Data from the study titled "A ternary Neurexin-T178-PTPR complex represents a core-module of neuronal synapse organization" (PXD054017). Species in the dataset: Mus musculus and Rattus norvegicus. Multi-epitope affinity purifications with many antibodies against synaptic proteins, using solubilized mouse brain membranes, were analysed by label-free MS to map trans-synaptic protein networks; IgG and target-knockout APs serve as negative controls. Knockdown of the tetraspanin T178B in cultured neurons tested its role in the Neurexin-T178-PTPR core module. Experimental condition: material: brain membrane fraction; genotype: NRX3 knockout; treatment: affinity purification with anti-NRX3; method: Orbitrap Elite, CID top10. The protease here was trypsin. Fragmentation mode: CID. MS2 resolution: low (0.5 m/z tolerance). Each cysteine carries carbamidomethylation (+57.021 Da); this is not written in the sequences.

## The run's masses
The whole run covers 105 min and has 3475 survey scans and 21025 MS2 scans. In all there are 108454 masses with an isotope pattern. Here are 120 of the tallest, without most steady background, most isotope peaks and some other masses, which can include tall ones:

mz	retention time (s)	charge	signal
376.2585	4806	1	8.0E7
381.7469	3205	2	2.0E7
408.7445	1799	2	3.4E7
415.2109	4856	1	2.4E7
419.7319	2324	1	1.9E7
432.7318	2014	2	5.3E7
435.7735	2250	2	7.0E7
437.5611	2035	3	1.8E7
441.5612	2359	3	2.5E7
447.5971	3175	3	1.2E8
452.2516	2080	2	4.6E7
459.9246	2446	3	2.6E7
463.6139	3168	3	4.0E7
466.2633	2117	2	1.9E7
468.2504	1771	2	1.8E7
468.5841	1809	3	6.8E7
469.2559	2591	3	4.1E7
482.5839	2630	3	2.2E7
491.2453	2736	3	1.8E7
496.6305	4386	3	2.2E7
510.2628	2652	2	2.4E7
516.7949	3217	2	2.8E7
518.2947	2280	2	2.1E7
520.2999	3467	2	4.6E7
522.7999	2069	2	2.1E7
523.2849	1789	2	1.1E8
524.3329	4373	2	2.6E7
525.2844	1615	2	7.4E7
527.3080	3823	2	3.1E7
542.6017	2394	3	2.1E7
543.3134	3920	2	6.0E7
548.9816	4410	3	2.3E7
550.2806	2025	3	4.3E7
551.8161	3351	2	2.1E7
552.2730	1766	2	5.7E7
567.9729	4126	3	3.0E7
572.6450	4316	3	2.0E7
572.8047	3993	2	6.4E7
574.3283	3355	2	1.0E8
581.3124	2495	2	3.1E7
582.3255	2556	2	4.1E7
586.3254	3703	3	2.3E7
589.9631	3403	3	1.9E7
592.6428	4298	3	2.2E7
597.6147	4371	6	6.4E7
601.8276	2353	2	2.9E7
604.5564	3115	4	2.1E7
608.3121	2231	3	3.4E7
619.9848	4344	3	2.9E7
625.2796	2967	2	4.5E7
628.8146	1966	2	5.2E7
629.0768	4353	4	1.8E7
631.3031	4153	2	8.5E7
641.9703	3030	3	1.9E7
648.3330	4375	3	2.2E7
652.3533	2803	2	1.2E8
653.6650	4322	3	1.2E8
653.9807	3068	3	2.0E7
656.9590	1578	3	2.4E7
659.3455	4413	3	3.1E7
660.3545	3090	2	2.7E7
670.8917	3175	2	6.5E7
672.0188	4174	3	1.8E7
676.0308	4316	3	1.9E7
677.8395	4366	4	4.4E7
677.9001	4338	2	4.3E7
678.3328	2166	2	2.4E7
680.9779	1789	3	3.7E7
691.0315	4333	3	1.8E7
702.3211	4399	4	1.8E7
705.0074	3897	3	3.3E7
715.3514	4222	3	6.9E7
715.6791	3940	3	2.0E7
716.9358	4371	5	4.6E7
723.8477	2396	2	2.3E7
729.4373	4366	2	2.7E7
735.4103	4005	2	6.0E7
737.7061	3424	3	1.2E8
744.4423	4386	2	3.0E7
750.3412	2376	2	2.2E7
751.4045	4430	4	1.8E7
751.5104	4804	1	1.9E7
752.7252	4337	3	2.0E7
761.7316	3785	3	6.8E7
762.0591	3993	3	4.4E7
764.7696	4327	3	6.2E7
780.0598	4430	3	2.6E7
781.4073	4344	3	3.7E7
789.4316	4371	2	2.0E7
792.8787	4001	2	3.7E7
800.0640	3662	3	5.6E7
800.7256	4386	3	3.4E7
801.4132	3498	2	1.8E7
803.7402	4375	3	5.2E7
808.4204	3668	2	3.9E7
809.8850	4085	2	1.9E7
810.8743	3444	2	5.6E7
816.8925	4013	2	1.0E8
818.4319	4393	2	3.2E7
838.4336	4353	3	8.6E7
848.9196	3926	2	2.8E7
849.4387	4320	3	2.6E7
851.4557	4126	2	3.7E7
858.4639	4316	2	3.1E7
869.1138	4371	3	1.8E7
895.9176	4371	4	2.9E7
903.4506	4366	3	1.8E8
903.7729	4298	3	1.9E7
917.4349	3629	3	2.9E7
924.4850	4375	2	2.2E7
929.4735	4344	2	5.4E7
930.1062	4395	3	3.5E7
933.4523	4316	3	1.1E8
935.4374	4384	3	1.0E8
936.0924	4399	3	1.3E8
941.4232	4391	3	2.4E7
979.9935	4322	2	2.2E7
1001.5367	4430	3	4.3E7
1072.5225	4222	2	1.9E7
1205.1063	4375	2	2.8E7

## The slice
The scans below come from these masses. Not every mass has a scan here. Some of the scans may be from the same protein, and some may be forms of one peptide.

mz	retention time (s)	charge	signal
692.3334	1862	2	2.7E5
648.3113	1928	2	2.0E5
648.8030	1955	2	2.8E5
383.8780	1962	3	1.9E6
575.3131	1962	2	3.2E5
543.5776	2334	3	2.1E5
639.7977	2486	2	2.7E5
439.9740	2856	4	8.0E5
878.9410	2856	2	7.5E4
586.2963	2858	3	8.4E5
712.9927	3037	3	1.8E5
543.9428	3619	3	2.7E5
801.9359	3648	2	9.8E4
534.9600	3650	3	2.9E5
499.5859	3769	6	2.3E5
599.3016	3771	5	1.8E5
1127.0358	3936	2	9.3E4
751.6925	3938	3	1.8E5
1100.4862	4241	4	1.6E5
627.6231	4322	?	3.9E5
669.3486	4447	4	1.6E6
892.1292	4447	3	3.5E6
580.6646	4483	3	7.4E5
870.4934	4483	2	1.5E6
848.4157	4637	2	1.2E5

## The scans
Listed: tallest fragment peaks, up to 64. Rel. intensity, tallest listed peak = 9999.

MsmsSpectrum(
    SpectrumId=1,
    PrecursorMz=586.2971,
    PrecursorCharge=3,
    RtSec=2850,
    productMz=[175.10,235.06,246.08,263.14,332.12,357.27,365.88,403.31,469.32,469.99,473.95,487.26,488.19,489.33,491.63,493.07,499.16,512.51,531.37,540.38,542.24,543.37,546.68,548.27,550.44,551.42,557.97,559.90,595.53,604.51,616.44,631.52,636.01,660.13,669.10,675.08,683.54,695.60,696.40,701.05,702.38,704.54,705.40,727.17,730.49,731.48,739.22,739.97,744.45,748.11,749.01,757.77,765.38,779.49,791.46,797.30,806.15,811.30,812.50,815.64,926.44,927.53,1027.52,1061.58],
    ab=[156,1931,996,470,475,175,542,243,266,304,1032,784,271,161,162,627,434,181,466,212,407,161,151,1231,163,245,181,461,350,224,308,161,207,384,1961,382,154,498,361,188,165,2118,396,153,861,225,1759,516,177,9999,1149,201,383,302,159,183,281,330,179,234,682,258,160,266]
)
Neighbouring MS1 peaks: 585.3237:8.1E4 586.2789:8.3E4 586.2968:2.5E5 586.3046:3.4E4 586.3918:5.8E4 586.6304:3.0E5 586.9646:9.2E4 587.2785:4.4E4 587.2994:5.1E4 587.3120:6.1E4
Peak identities:
  235.06 a2
  246.08 y2
  263.14 b2
  332.12 b3-H2O
  365.88 y6++
  469.32 y4-H2O
  473.95 y8++
  487.26 y4
  488.19 y4 M+1
  531.37 y9++
  548.27 y14+++
  595.53 y10++
  616.44 y5
  636.01 b11++
  669.10 y11++
  704.54 y12++
  730.49 y6
  731.48 y6 M+1
  739.22 y13-H2O++ or y13-NH3++
  748.11 y13++
  806.15 b14++
  811.30 b7
  812.50 b7 M+1
  1061.58 y9
Peptide candidates:
#1 DFSAFKDTDNELKVK (99%)
From: Metal transporter CNNM4 (Cnnm4, Q69ZF7, Mus musculus)

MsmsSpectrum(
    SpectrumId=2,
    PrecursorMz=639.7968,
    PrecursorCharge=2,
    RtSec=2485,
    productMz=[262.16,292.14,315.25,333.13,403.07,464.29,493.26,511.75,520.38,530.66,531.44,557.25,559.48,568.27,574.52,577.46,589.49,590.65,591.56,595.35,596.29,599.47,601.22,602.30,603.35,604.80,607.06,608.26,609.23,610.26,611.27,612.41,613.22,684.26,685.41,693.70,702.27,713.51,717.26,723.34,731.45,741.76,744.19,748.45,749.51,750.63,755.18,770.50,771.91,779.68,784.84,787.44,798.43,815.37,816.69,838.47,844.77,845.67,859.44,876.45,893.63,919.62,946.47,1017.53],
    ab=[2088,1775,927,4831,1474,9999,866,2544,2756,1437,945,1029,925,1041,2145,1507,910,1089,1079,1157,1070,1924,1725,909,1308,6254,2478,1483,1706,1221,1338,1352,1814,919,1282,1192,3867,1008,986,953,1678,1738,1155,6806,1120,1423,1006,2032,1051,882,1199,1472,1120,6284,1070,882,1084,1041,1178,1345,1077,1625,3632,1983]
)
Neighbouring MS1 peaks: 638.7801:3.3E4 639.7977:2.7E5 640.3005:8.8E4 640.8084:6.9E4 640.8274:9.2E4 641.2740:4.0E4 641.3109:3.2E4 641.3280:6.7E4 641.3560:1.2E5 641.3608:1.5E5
Peak identities:
  262.16 y2
  315.25 y3-H2O
  333.13 y3
  403.07 b3
  464.29 y4
  520.38 y9++
  577.46 y5
  684.26 b6-H2O
  702.27 b6
  748.45 y7
  749.51 y7 M+1
  815.37 b7
  859.44 y8-NH3
  876.45 y8
  946.47 b8
  1017.53 b9
Peptide candidates:
#1 (pyro)-QQYQNGLMASR (99%)
From: Metal transporter CNNM4 (Cnnm4, Q69ZF7, Mus musculus)

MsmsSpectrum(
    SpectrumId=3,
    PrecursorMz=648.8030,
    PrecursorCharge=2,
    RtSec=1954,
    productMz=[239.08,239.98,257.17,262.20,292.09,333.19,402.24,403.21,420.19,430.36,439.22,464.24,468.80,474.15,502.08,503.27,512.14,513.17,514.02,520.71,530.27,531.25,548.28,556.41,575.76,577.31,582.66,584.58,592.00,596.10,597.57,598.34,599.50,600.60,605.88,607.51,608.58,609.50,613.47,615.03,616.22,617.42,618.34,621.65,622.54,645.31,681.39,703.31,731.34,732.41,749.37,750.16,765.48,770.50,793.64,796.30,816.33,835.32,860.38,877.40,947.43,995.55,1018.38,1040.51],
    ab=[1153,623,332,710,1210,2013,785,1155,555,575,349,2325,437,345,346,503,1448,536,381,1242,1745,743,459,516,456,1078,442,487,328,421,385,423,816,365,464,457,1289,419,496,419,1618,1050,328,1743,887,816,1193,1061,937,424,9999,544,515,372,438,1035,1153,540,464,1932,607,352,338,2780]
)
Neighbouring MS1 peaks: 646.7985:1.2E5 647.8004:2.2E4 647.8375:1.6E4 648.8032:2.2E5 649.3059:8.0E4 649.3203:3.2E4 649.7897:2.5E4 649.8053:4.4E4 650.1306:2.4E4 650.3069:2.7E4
Compared with scan 2, this peptide measures about 18.01 Da heavier. The peaks in common include scan 2's y2, y3, y4, y5 and y9++.
Peak identities:
  239.08 b2-H2O
  257.17 b2
  262.20 y2
  333.19 y3
  402.24 b3-H2O
  403.21 b3-NH3
  420.19 b3
  439.22 y8++
  464.24 y4
  520.71 y9++
  530.27 b4-H2O
  548.28 b4
  577.31 y5
  645.31 b5-H2O
  703.31 b6-NH3
  731.34 y7-H2O
  749.37 y7
  816.33 b7-NH3
  860.38 y8-NH3
  877.40 y8
  947.43 b8-NH3
  1018.38 b9-NH3
  1040.51 y9
Peptide candidates:
#1 QQYQN(deam)GLMASR (90%)
From: Metal transporter CNNM4 (Cnnm4, Q69ZF7, Mus musculus)

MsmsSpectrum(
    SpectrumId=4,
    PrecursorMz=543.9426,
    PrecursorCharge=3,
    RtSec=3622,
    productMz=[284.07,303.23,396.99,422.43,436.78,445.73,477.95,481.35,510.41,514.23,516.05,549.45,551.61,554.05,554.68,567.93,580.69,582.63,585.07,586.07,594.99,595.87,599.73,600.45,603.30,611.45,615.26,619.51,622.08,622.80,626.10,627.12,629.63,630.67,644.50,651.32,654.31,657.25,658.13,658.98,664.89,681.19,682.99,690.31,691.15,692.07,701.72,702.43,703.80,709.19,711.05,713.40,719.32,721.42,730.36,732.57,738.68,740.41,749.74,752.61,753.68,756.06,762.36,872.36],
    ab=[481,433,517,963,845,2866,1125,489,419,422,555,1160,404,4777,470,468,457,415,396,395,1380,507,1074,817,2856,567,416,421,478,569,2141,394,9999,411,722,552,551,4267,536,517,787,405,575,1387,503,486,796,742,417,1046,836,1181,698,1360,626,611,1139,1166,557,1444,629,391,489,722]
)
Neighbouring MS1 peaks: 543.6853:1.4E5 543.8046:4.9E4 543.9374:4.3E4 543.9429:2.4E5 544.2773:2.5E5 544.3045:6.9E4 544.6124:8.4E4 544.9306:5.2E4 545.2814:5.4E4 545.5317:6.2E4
Peak identities: no ion series assigned
Peptide candidates: unassigned

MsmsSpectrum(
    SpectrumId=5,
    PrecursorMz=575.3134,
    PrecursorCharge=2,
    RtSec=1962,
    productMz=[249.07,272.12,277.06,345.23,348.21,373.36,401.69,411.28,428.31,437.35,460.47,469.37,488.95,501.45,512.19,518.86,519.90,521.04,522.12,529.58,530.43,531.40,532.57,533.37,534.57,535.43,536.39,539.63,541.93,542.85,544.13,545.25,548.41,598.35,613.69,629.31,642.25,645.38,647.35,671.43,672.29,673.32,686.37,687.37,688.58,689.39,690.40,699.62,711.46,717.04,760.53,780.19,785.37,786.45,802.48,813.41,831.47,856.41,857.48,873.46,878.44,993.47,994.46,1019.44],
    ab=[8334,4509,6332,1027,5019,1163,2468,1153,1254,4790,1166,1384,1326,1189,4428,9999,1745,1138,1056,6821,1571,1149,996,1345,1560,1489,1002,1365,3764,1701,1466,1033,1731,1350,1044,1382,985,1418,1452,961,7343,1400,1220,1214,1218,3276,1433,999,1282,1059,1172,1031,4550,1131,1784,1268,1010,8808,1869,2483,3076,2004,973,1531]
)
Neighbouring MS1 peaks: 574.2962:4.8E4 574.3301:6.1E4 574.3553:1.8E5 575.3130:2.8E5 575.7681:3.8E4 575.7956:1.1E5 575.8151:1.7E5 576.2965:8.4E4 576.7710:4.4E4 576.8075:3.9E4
Peak identities:
  249.07 a2
  272.12 y2
  277.06 b2
  345.23 y5++
  348.21 b3
  401.69 y6++
  411.28 y3-NH3
  428.31 y3
  437.35 y7++
  518.86 y8++
  689.39 y5
  690.40 y5 M+1
  802.48 y6
  873.46 y7
  878.44 b7
Peptide candidates:
#1 LYALCTRPR (99%)
From: Metal transporter CNNM4 (Cnnm4, Q69ZF7, Mus musculus)

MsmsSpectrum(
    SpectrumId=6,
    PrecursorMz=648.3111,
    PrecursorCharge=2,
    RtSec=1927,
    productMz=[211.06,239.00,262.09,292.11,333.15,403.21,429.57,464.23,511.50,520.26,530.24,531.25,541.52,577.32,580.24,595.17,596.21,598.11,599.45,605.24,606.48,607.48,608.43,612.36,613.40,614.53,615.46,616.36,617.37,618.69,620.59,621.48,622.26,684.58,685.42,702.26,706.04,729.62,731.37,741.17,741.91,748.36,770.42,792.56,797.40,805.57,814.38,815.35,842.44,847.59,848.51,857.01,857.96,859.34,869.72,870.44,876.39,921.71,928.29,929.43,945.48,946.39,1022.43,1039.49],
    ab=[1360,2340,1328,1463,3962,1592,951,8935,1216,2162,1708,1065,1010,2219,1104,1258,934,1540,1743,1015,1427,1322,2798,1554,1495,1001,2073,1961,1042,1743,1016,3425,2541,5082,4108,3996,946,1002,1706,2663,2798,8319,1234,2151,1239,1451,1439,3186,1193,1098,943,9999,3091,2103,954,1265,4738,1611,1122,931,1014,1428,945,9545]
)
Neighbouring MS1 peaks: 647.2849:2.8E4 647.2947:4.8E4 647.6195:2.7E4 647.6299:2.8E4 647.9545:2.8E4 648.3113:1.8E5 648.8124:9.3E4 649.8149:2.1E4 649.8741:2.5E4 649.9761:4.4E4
Against scan 3, this peptide measures about 0.98 Da lighter. Shared peaks include that scan's y2, y3, y4 and y5.
Peak identities:
  262.09 y2
  333.15 y3
  403.21 b3-NH3
  464.23 y4
  520.26 a4 or y9++
  530.24 b4-H2O
  577.32 y5
  702.26 b6-NH3
  731.37 y7-NH3
  748.36 y7
  814.38 b7-H2O
  815.35 b7-NH3
  876.39 y8
  945.48 b8-H2O
  946.39 b8-NH3
  1022.43 y9-NH3
  1039.49 y9
Peptide candidates:
#1 QQYQNGLMASR (99%)
From: Metal transporter CNNM4 (Cnnm4, Q69ZF7, Mus musculus)

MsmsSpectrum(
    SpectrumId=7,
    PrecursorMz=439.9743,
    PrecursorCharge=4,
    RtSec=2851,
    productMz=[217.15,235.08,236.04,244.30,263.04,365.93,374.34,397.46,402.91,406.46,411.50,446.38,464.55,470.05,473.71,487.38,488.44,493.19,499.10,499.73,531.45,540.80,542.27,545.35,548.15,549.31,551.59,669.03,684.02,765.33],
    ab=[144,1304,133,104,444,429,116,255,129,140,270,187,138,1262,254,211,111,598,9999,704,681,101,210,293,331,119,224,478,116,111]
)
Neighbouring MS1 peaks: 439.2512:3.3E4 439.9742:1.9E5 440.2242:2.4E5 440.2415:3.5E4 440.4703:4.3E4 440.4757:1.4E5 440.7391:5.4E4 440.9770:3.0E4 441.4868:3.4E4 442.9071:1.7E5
Same neutral mass as scan 1, in a different charge state and at about the same time. The peaks in common include that scan's b2, y4, y6++, y8++, y9++, y11++ and y14+++.
Peak identities:
  235.08 a2
  263.04 b2
  365.93 y6++
  470.05 y12+++
  473.71 y8++
  487.38 y4
  499.10 y13+++
  531.45 y9++
  548.15 y14+++
  669.03 y11++
Peptide candidates:
#1 DFSAFKDTDNELKVK (99%)
From: Metal transporter CNNM4 (Cnnm4, Q69ZF7, Mus musculus)

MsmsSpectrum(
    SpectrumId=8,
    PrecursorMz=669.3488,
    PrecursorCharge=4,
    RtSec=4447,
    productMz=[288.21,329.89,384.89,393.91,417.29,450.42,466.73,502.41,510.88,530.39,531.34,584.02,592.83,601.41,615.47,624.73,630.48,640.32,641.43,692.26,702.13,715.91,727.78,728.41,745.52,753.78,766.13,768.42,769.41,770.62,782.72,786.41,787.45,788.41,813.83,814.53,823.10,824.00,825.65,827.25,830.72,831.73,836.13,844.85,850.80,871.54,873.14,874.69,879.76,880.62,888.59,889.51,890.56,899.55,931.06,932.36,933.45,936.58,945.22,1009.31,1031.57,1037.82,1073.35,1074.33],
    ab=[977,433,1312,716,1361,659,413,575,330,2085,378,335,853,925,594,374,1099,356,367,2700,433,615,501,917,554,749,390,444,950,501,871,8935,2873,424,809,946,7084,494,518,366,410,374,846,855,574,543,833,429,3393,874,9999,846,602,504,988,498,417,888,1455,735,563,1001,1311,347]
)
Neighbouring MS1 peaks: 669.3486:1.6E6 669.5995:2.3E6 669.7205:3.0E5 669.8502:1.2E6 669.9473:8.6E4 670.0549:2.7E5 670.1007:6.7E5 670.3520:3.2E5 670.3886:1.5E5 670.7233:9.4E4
Peak identities:
  288.21 y2
  393.91 y7++
  417.29 y3
  450.42 y8++
  530.39 y4
  531.34 y4 M+1
  601.41 y5
  641.43 y6-NH3
  766.13 b13++
  769.41 y7-NH3
  782.72 y20+++
  786.41 y7
  787.45 y7 M+1
  823.10 b14++
  879.76 b15-H2O++
  888.59 b15++
  899.55 y8
  945.22 b16++
  1031.57 b9
  1037.82 b18++
  1073.35 b19++
Peptide candidates:
#1 VTEPYNDLVKEELNMIQGALELR (99%)
From: Metal transporter CNNM4 (Cnnm4, Q69ZF7, Mus musculus)

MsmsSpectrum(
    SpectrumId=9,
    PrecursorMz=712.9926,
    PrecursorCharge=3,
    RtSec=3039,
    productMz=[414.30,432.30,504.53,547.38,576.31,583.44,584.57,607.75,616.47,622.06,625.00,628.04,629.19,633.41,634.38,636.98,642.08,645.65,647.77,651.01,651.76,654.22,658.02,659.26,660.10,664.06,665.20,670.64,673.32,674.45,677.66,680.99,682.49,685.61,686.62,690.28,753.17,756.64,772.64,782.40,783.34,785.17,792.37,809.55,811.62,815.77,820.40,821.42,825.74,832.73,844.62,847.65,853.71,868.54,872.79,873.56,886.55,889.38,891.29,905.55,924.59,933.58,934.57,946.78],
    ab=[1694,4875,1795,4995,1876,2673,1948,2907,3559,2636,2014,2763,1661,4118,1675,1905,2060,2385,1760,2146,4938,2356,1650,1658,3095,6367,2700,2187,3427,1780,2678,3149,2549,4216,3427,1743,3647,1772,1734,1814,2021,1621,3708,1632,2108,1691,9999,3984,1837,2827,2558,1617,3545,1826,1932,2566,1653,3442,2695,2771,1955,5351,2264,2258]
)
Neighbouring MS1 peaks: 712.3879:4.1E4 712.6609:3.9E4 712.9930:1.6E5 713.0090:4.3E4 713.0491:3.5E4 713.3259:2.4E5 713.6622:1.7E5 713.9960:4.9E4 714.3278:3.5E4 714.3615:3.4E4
Peak identities:
  414.30 y3-H2O
  432.30 y3
  547.38 y4
  625.00 y9++
  633.41 b5
  634.38 b5 M+1
  753.17 y11++
  820.40 y6
  821.42 y6 M+1
  853.71 b13++
  889.38 b7
  933.58 y7
  934.57 y7 M+1
Peptide candidates:
#1 (pyro)-QYDNEKKWELICDQER (90%)
From: Formin-like protein 2 (Fmnl2, A2APV2, Mus musculus) (or a close relative)

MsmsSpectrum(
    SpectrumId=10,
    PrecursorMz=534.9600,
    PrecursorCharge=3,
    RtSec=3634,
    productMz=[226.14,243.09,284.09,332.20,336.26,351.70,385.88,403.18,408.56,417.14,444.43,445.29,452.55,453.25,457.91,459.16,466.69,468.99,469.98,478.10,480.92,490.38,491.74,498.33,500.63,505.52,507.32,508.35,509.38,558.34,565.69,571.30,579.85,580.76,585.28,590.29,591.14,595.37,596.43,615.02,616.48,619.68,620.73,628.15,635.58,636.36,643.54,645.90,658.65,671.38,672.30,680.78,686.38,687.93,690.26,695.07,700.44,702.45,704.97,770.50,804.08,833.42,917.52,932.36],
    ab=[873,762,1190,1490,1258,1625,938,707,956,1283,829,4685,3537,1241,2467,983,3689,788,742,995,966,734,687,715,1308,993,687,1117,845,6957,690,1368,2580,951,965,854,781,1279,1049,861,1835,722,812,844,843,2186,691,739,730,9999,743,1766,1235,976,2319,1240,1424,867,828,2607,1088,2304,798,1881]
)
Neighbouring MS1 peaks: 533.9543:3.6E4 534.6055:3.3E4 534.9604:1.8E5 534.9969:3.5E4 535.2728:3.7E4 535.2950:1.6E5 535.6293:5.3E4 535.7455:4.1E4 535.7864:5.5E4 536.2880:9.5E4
Peak identities:
  226.14 b2-NH3
  243.09 b2
  332.20 y3
  336.26 y6++
  385.88 y7++
  417.14 b7++
  445.29 y4
  457.91 b8-H2O++
  466.69 b8++
  498.33 a5
  558.34 y5
  579.85 b10++
  636.36 b11++
  671.38 y6
  672.30 y6 M+1
  680.78 y12++
  686.38 b6
  700.44 b12++
  770.50 y7
  833.42 b7
  917.52 y8
  932.36 b8
Peptide candidates:
#1 NKPADCFVLILQGK (99%)
From: Metal transporter CNNM4 (Cnnm4, Q69ZF7, Mus musculus)

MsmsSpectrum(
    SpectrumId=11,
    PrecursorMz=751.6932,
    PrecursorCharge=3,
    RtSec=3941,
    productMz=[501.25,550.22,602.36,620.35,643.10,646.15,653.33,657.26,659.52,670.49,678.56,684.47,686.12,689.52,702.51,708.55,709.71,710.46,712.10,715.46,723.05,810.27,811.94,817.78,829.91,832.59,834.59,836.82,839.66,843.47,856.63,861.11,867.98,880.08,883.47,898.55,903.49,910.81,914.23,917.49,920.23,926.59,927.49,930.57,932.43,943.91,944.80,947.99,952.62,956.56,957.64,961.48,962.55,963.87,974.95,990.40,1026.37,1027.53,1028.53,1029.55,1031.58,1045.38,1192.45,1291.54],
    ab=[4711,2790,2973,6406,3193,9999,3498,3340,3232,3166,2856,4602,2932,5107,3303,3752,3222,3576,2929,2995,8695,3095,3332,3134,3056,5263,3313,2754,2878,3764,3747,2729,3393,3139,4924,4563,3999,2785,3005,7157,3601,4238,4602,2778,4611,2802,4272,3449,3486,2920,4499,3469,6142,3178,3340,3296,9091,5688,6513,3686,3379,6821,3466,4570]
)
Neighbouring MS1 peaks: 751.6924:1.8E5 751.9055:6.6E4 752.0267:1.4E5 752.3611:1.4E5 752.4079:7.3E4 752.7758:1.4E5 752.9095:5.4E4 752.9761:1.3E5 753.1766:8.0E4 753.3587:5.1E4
Peak identities:
  501.25 y4
  550.22 b5
  602.36 y5
  689.52 y6
  926.59 b18++
  932.43 b9
  962.55 y9
  974.95 y18++
  1045.38 b10
  1192.45 b11
  1291.54 b12
Peptide candidates:
#1 SCGMNPDGIIFVSEGSTVNLR (90%)
From: Metal transporter CNNM4 (Cnnm4, Q69ZF7, Mus musculus)

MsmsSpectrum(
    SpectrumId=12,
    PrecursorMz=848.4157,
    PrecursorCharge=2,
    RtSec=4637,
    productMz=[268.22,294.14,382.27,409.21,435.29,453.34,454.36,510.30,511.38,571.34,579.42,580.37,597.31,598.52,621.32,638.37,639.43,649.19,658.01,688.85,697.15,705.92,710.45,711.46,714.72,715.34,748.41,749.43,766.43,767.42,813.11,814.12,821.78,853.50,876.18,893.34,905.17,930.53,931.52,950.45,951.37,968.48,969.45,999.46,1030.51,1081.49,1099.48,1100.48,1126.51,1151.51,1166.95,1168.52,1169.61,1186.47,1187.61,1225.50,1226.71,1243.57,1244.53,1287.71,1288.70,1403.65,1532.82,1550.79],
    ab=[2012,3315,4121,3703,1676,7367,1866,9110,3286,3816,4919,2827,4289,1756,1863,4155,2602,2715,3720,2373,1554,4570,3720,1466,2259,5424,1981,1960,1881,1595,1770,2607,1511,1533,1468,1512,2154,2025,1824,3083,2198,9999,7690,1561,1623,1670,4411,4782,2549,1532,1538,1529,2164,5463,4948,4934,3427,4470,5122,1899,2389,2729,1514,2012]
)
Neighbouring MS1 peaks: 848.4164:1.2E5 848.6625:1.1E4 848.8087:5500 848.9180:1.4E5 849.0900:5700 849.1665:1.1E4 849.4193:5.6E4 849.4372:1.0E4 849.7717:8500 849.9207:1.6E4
Peak identities:
  268.22 b1
  294.14 y2
  382.27 b2
  409.21 y3
  435.29 b3-H2O
  453.34 b3
  454.36 b3 M+1
  510.30 y4 or b4
  579.42 b5-H2O
  597.31 b5
  621.32 y5-NH3
  638.37 y5
  658.01 y12++
  710.45 b6-H2O
  714.72 y13++
  748.41 y6-H2O
  766.43 y6
  853.50 y7
  930.53 b8
  968.48 y8
  969.45 y8 M+1
  1030.51 a9
  1081.49 y9-H2O
  1099.48 y9
  1168.52 y10-H2O or b10-H2O
  1186.47 y10
  1187.61 y10 M+1
  1243.57 y11
  1287.71 b11
Peptide candidates:
#1 (myr)-GNAGSMDSQQTDFK (85%)
From: Formin-like protein 2 (Fmnl2, A2APV2, Mus musculus)

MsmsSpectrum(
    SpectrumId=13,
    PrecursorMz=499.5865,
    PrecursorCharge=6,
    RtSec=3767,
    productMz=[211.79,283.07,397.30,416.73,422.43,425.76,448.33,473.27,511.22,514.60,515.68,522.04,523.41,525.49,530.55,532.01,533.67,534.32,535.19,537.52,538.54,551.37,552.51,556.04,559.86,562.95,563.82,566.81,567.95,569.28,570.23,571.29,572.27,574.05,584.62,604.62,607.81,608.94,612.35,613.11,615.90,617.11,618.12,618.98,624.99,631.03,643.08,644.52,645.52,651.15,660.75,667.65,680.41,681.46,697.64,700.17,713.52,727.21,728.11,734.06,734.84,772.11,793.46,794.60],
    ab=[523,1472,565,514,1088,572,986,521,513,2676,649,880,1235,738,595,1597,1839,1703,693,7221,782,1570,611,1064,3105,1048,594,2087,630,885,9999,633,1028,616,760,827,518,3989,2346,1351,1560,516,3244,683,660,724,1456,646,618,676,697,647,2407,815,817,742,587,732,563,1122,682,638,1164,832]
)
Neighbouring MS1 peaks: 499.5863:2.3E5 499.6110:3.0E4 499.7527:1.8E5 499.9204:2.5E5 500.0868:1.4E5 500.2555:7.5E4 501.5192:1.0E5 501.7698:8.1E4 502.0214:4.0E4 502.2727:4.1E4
Peak identities:
  283.07 a2
  422.43 y3
  448.33 b7++
  514.60 b12+++
  522.04 b8++
  534.32 y4-NH3 or a4
  551.37 y4
  552.51 y4 M+1
  556.04 y9++
  569.28 y14+++
  618.12 y15+++
  680.41 y5
  681.46 y5 M+1
  793.46 y6
Peptide candidates:
#1 FYNHPVHFVFHDTKLDAMLEEFKK (99%)
From: Metal transporter CNNM4 (Cnnm4, Q69ZF7, Mus musculus)

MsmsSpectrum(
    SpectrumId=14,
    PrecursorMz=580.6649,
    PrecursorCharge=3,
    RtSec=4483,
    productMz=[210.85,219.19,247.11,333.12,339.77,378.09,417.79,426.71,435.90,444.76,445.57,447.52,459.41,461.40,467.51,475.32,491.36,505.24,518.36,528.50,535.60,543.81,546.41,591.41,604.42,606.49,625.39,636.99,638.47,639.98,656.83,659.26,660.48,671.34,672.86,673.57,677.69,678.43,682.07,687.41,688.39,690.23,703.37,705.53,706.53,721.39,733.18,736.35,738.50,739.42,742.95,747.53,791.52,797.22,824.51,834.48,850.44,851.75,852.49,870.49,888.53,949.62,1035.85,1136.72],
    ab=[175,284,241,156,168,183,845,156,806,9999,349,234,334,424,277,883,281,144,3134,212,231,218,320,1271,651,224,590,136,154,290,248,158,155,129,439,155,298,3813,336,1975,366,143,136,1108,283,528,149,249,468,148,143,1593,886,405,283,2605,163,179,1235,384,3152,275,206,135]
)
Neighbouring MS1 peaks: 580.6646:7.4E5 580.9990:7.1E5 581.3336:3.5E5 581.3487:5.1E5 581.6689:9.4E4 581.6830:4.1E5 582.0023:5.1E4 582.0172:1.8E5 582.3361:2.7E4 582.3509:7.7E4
Peak identities:
  219.19 a2
  247.11 b2
  417.79 b7-H2O++
  435.90 y8-H2O++
  444.76 y8++
  475.32 b8++
  491.36 b4
  518.36 y9++
  591.41 y5
  604.42 b5
  625.39 y11++
  639.98 b11-H2O++
  678.43 y6
  682.07 y12++
  687.41 b6-H2O
  705.53 b6
  706.53 b6 M+1
  738.50 y13-H2O++
  747.53 y13++
  791.52 y7
  834.48 b7-H2O
  852.49 b7
  888.53 y8
  949.62 b8
  1136.72 y10
Peptide candidates:
#1 VFMLLTFPLSFPISK (99%)
From: Metal transporter CNNM4 (Cnnm4, Q69ZF7, Mus musculus)

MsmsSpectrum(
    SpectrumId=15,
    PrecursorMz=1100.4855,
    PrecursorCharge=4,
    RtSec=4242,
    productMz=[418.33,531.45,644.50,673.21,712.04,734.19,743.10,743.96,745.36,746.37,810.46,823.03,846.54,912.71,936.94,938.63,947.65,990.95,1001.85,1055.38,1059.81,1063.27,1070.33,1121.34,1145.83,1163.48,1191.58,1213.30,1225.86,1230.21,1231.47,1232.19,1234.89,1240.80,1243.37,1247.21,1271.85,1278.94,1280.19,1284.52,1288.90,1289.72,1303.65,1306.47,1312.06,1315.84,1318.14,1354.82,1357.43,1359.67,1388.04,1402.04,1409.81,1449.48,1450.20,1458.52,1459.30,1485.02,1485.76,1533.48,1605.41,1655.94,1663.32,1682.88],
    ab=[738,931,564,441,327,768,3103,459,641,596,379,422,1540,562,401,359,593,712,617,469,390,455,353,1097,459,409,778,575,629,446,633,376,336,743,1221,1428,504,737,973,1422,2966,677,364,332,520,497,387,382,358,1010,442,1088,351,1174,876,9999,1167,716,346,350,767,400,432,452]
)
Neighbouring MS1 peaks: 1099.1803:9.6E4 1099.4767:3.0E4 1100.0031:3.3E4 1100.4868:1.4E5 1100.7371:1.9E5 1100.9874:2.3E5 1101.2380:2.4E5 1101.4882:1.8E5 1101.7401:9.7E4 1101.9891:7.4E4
Peak identities:
  418.33 y3
  531.45 y4
  644.50 y5
  673.21 b6
  743.10 y13++
  846.54 y7
  912.71 y16++
  947.65 y8
  1191.58 y10
  1243.37 y32+++
  1288.90 b22++
  1315.84 y22++
  1402.04 b24++
  1449.48 b25-H2O++
  1458.52 b25++
  1485.02 y13
Peptide candidates:
#1 MDNSPQPTFDGCATCSENFMERPELPPVDETTTLLNER (90%)
From: Metal transporter CNNM4 (Cnnm4, Q69ZF7, Mus musculus)

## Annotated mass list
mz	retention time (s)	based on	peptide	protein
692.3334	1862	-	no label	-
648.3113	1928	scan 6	QQYQNGLMASR	Cnnm4
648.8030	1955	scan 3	QQYQN(deam)GLMASR	Cnnm4
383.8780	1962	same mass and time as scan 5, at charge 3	LYALCTRPR	Cnnm4
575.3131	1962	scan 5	LYALCTRPR	Cnnm4
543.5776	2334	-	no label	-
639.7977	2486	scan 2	(pyro)-QQYQNGLMASR	Cnnm4
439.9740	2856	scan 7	DFSAFKDTDNELKVK	Cnnm4
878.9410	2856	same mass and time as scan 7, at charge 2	DFSAFKDTDNELKVK	Cnnm4
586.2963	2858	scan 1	DFSAFKDTDNELKVK	Cnnm4
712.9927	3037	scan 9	(pyro)-QYDNEKKWELICDQER	Fmnl2 (or a close relative)
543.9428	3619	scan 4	no label	-
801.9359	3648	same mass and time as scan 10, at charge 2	NKPADCFVLILQGK	Cnnm4
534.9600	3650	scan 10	NKPADCFVLILQGK	Cnnm4
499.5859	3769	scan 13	FYNHPVHFVFHDTKLDAMLEEFKK	Cnnm4
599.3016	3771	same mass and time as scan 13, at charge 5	FYNHPVHFVFHDTKLDAMLEEFKK	Cnnm4
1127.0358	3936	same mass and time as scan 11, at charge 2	SCGMNPDGIIFVSEGSTVNLR	Cnnm4
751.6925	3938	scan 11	SCGMNPDGIIFVSEGSTVNLR	Cnnm4
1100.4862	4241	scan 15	MDNSPQPTFDGCATCSENFMERPELPPVDETTTLLNER	Cnnm4
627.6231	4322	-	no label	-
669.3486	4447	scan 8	VTEPYNDLVKEELNMIQGALELR	Cnnm4
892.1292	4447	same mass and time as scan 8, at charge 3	VTEPYNDLVKEELNMIQGALELR	Cnnm4
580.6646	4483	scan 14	VFMLLTFPLSFPISK	Cnnm4
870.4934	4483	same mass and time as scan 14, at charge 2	VFMLLTFPLSFPISK	Cnnm4
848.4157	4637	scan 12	(myr)-GNAGSMDSQQTDFK	Fmnl2

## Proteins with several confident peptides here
- Scans 1, 2, 3, 5, 6, 7, 8, 10, 11, 13, 14 and 15: 9 peptides of Metal transporter CNNM4 (Cnnm4, Q69ZF7, Mus musculus). These scans cover residues 54-74, 144-152, 305-319, 344-366, 441-464, 528-542, 603-616 and 710-758 of its 771 residues.
- Scans 9 and 12: 2 peptides of Formin-like protein 2 (Fmnl2, A2APV2, Mus musculus). These scans cover residues 2-15 and 54-69 of its 1086 residues. 1 of the peptides could also come from a close relative.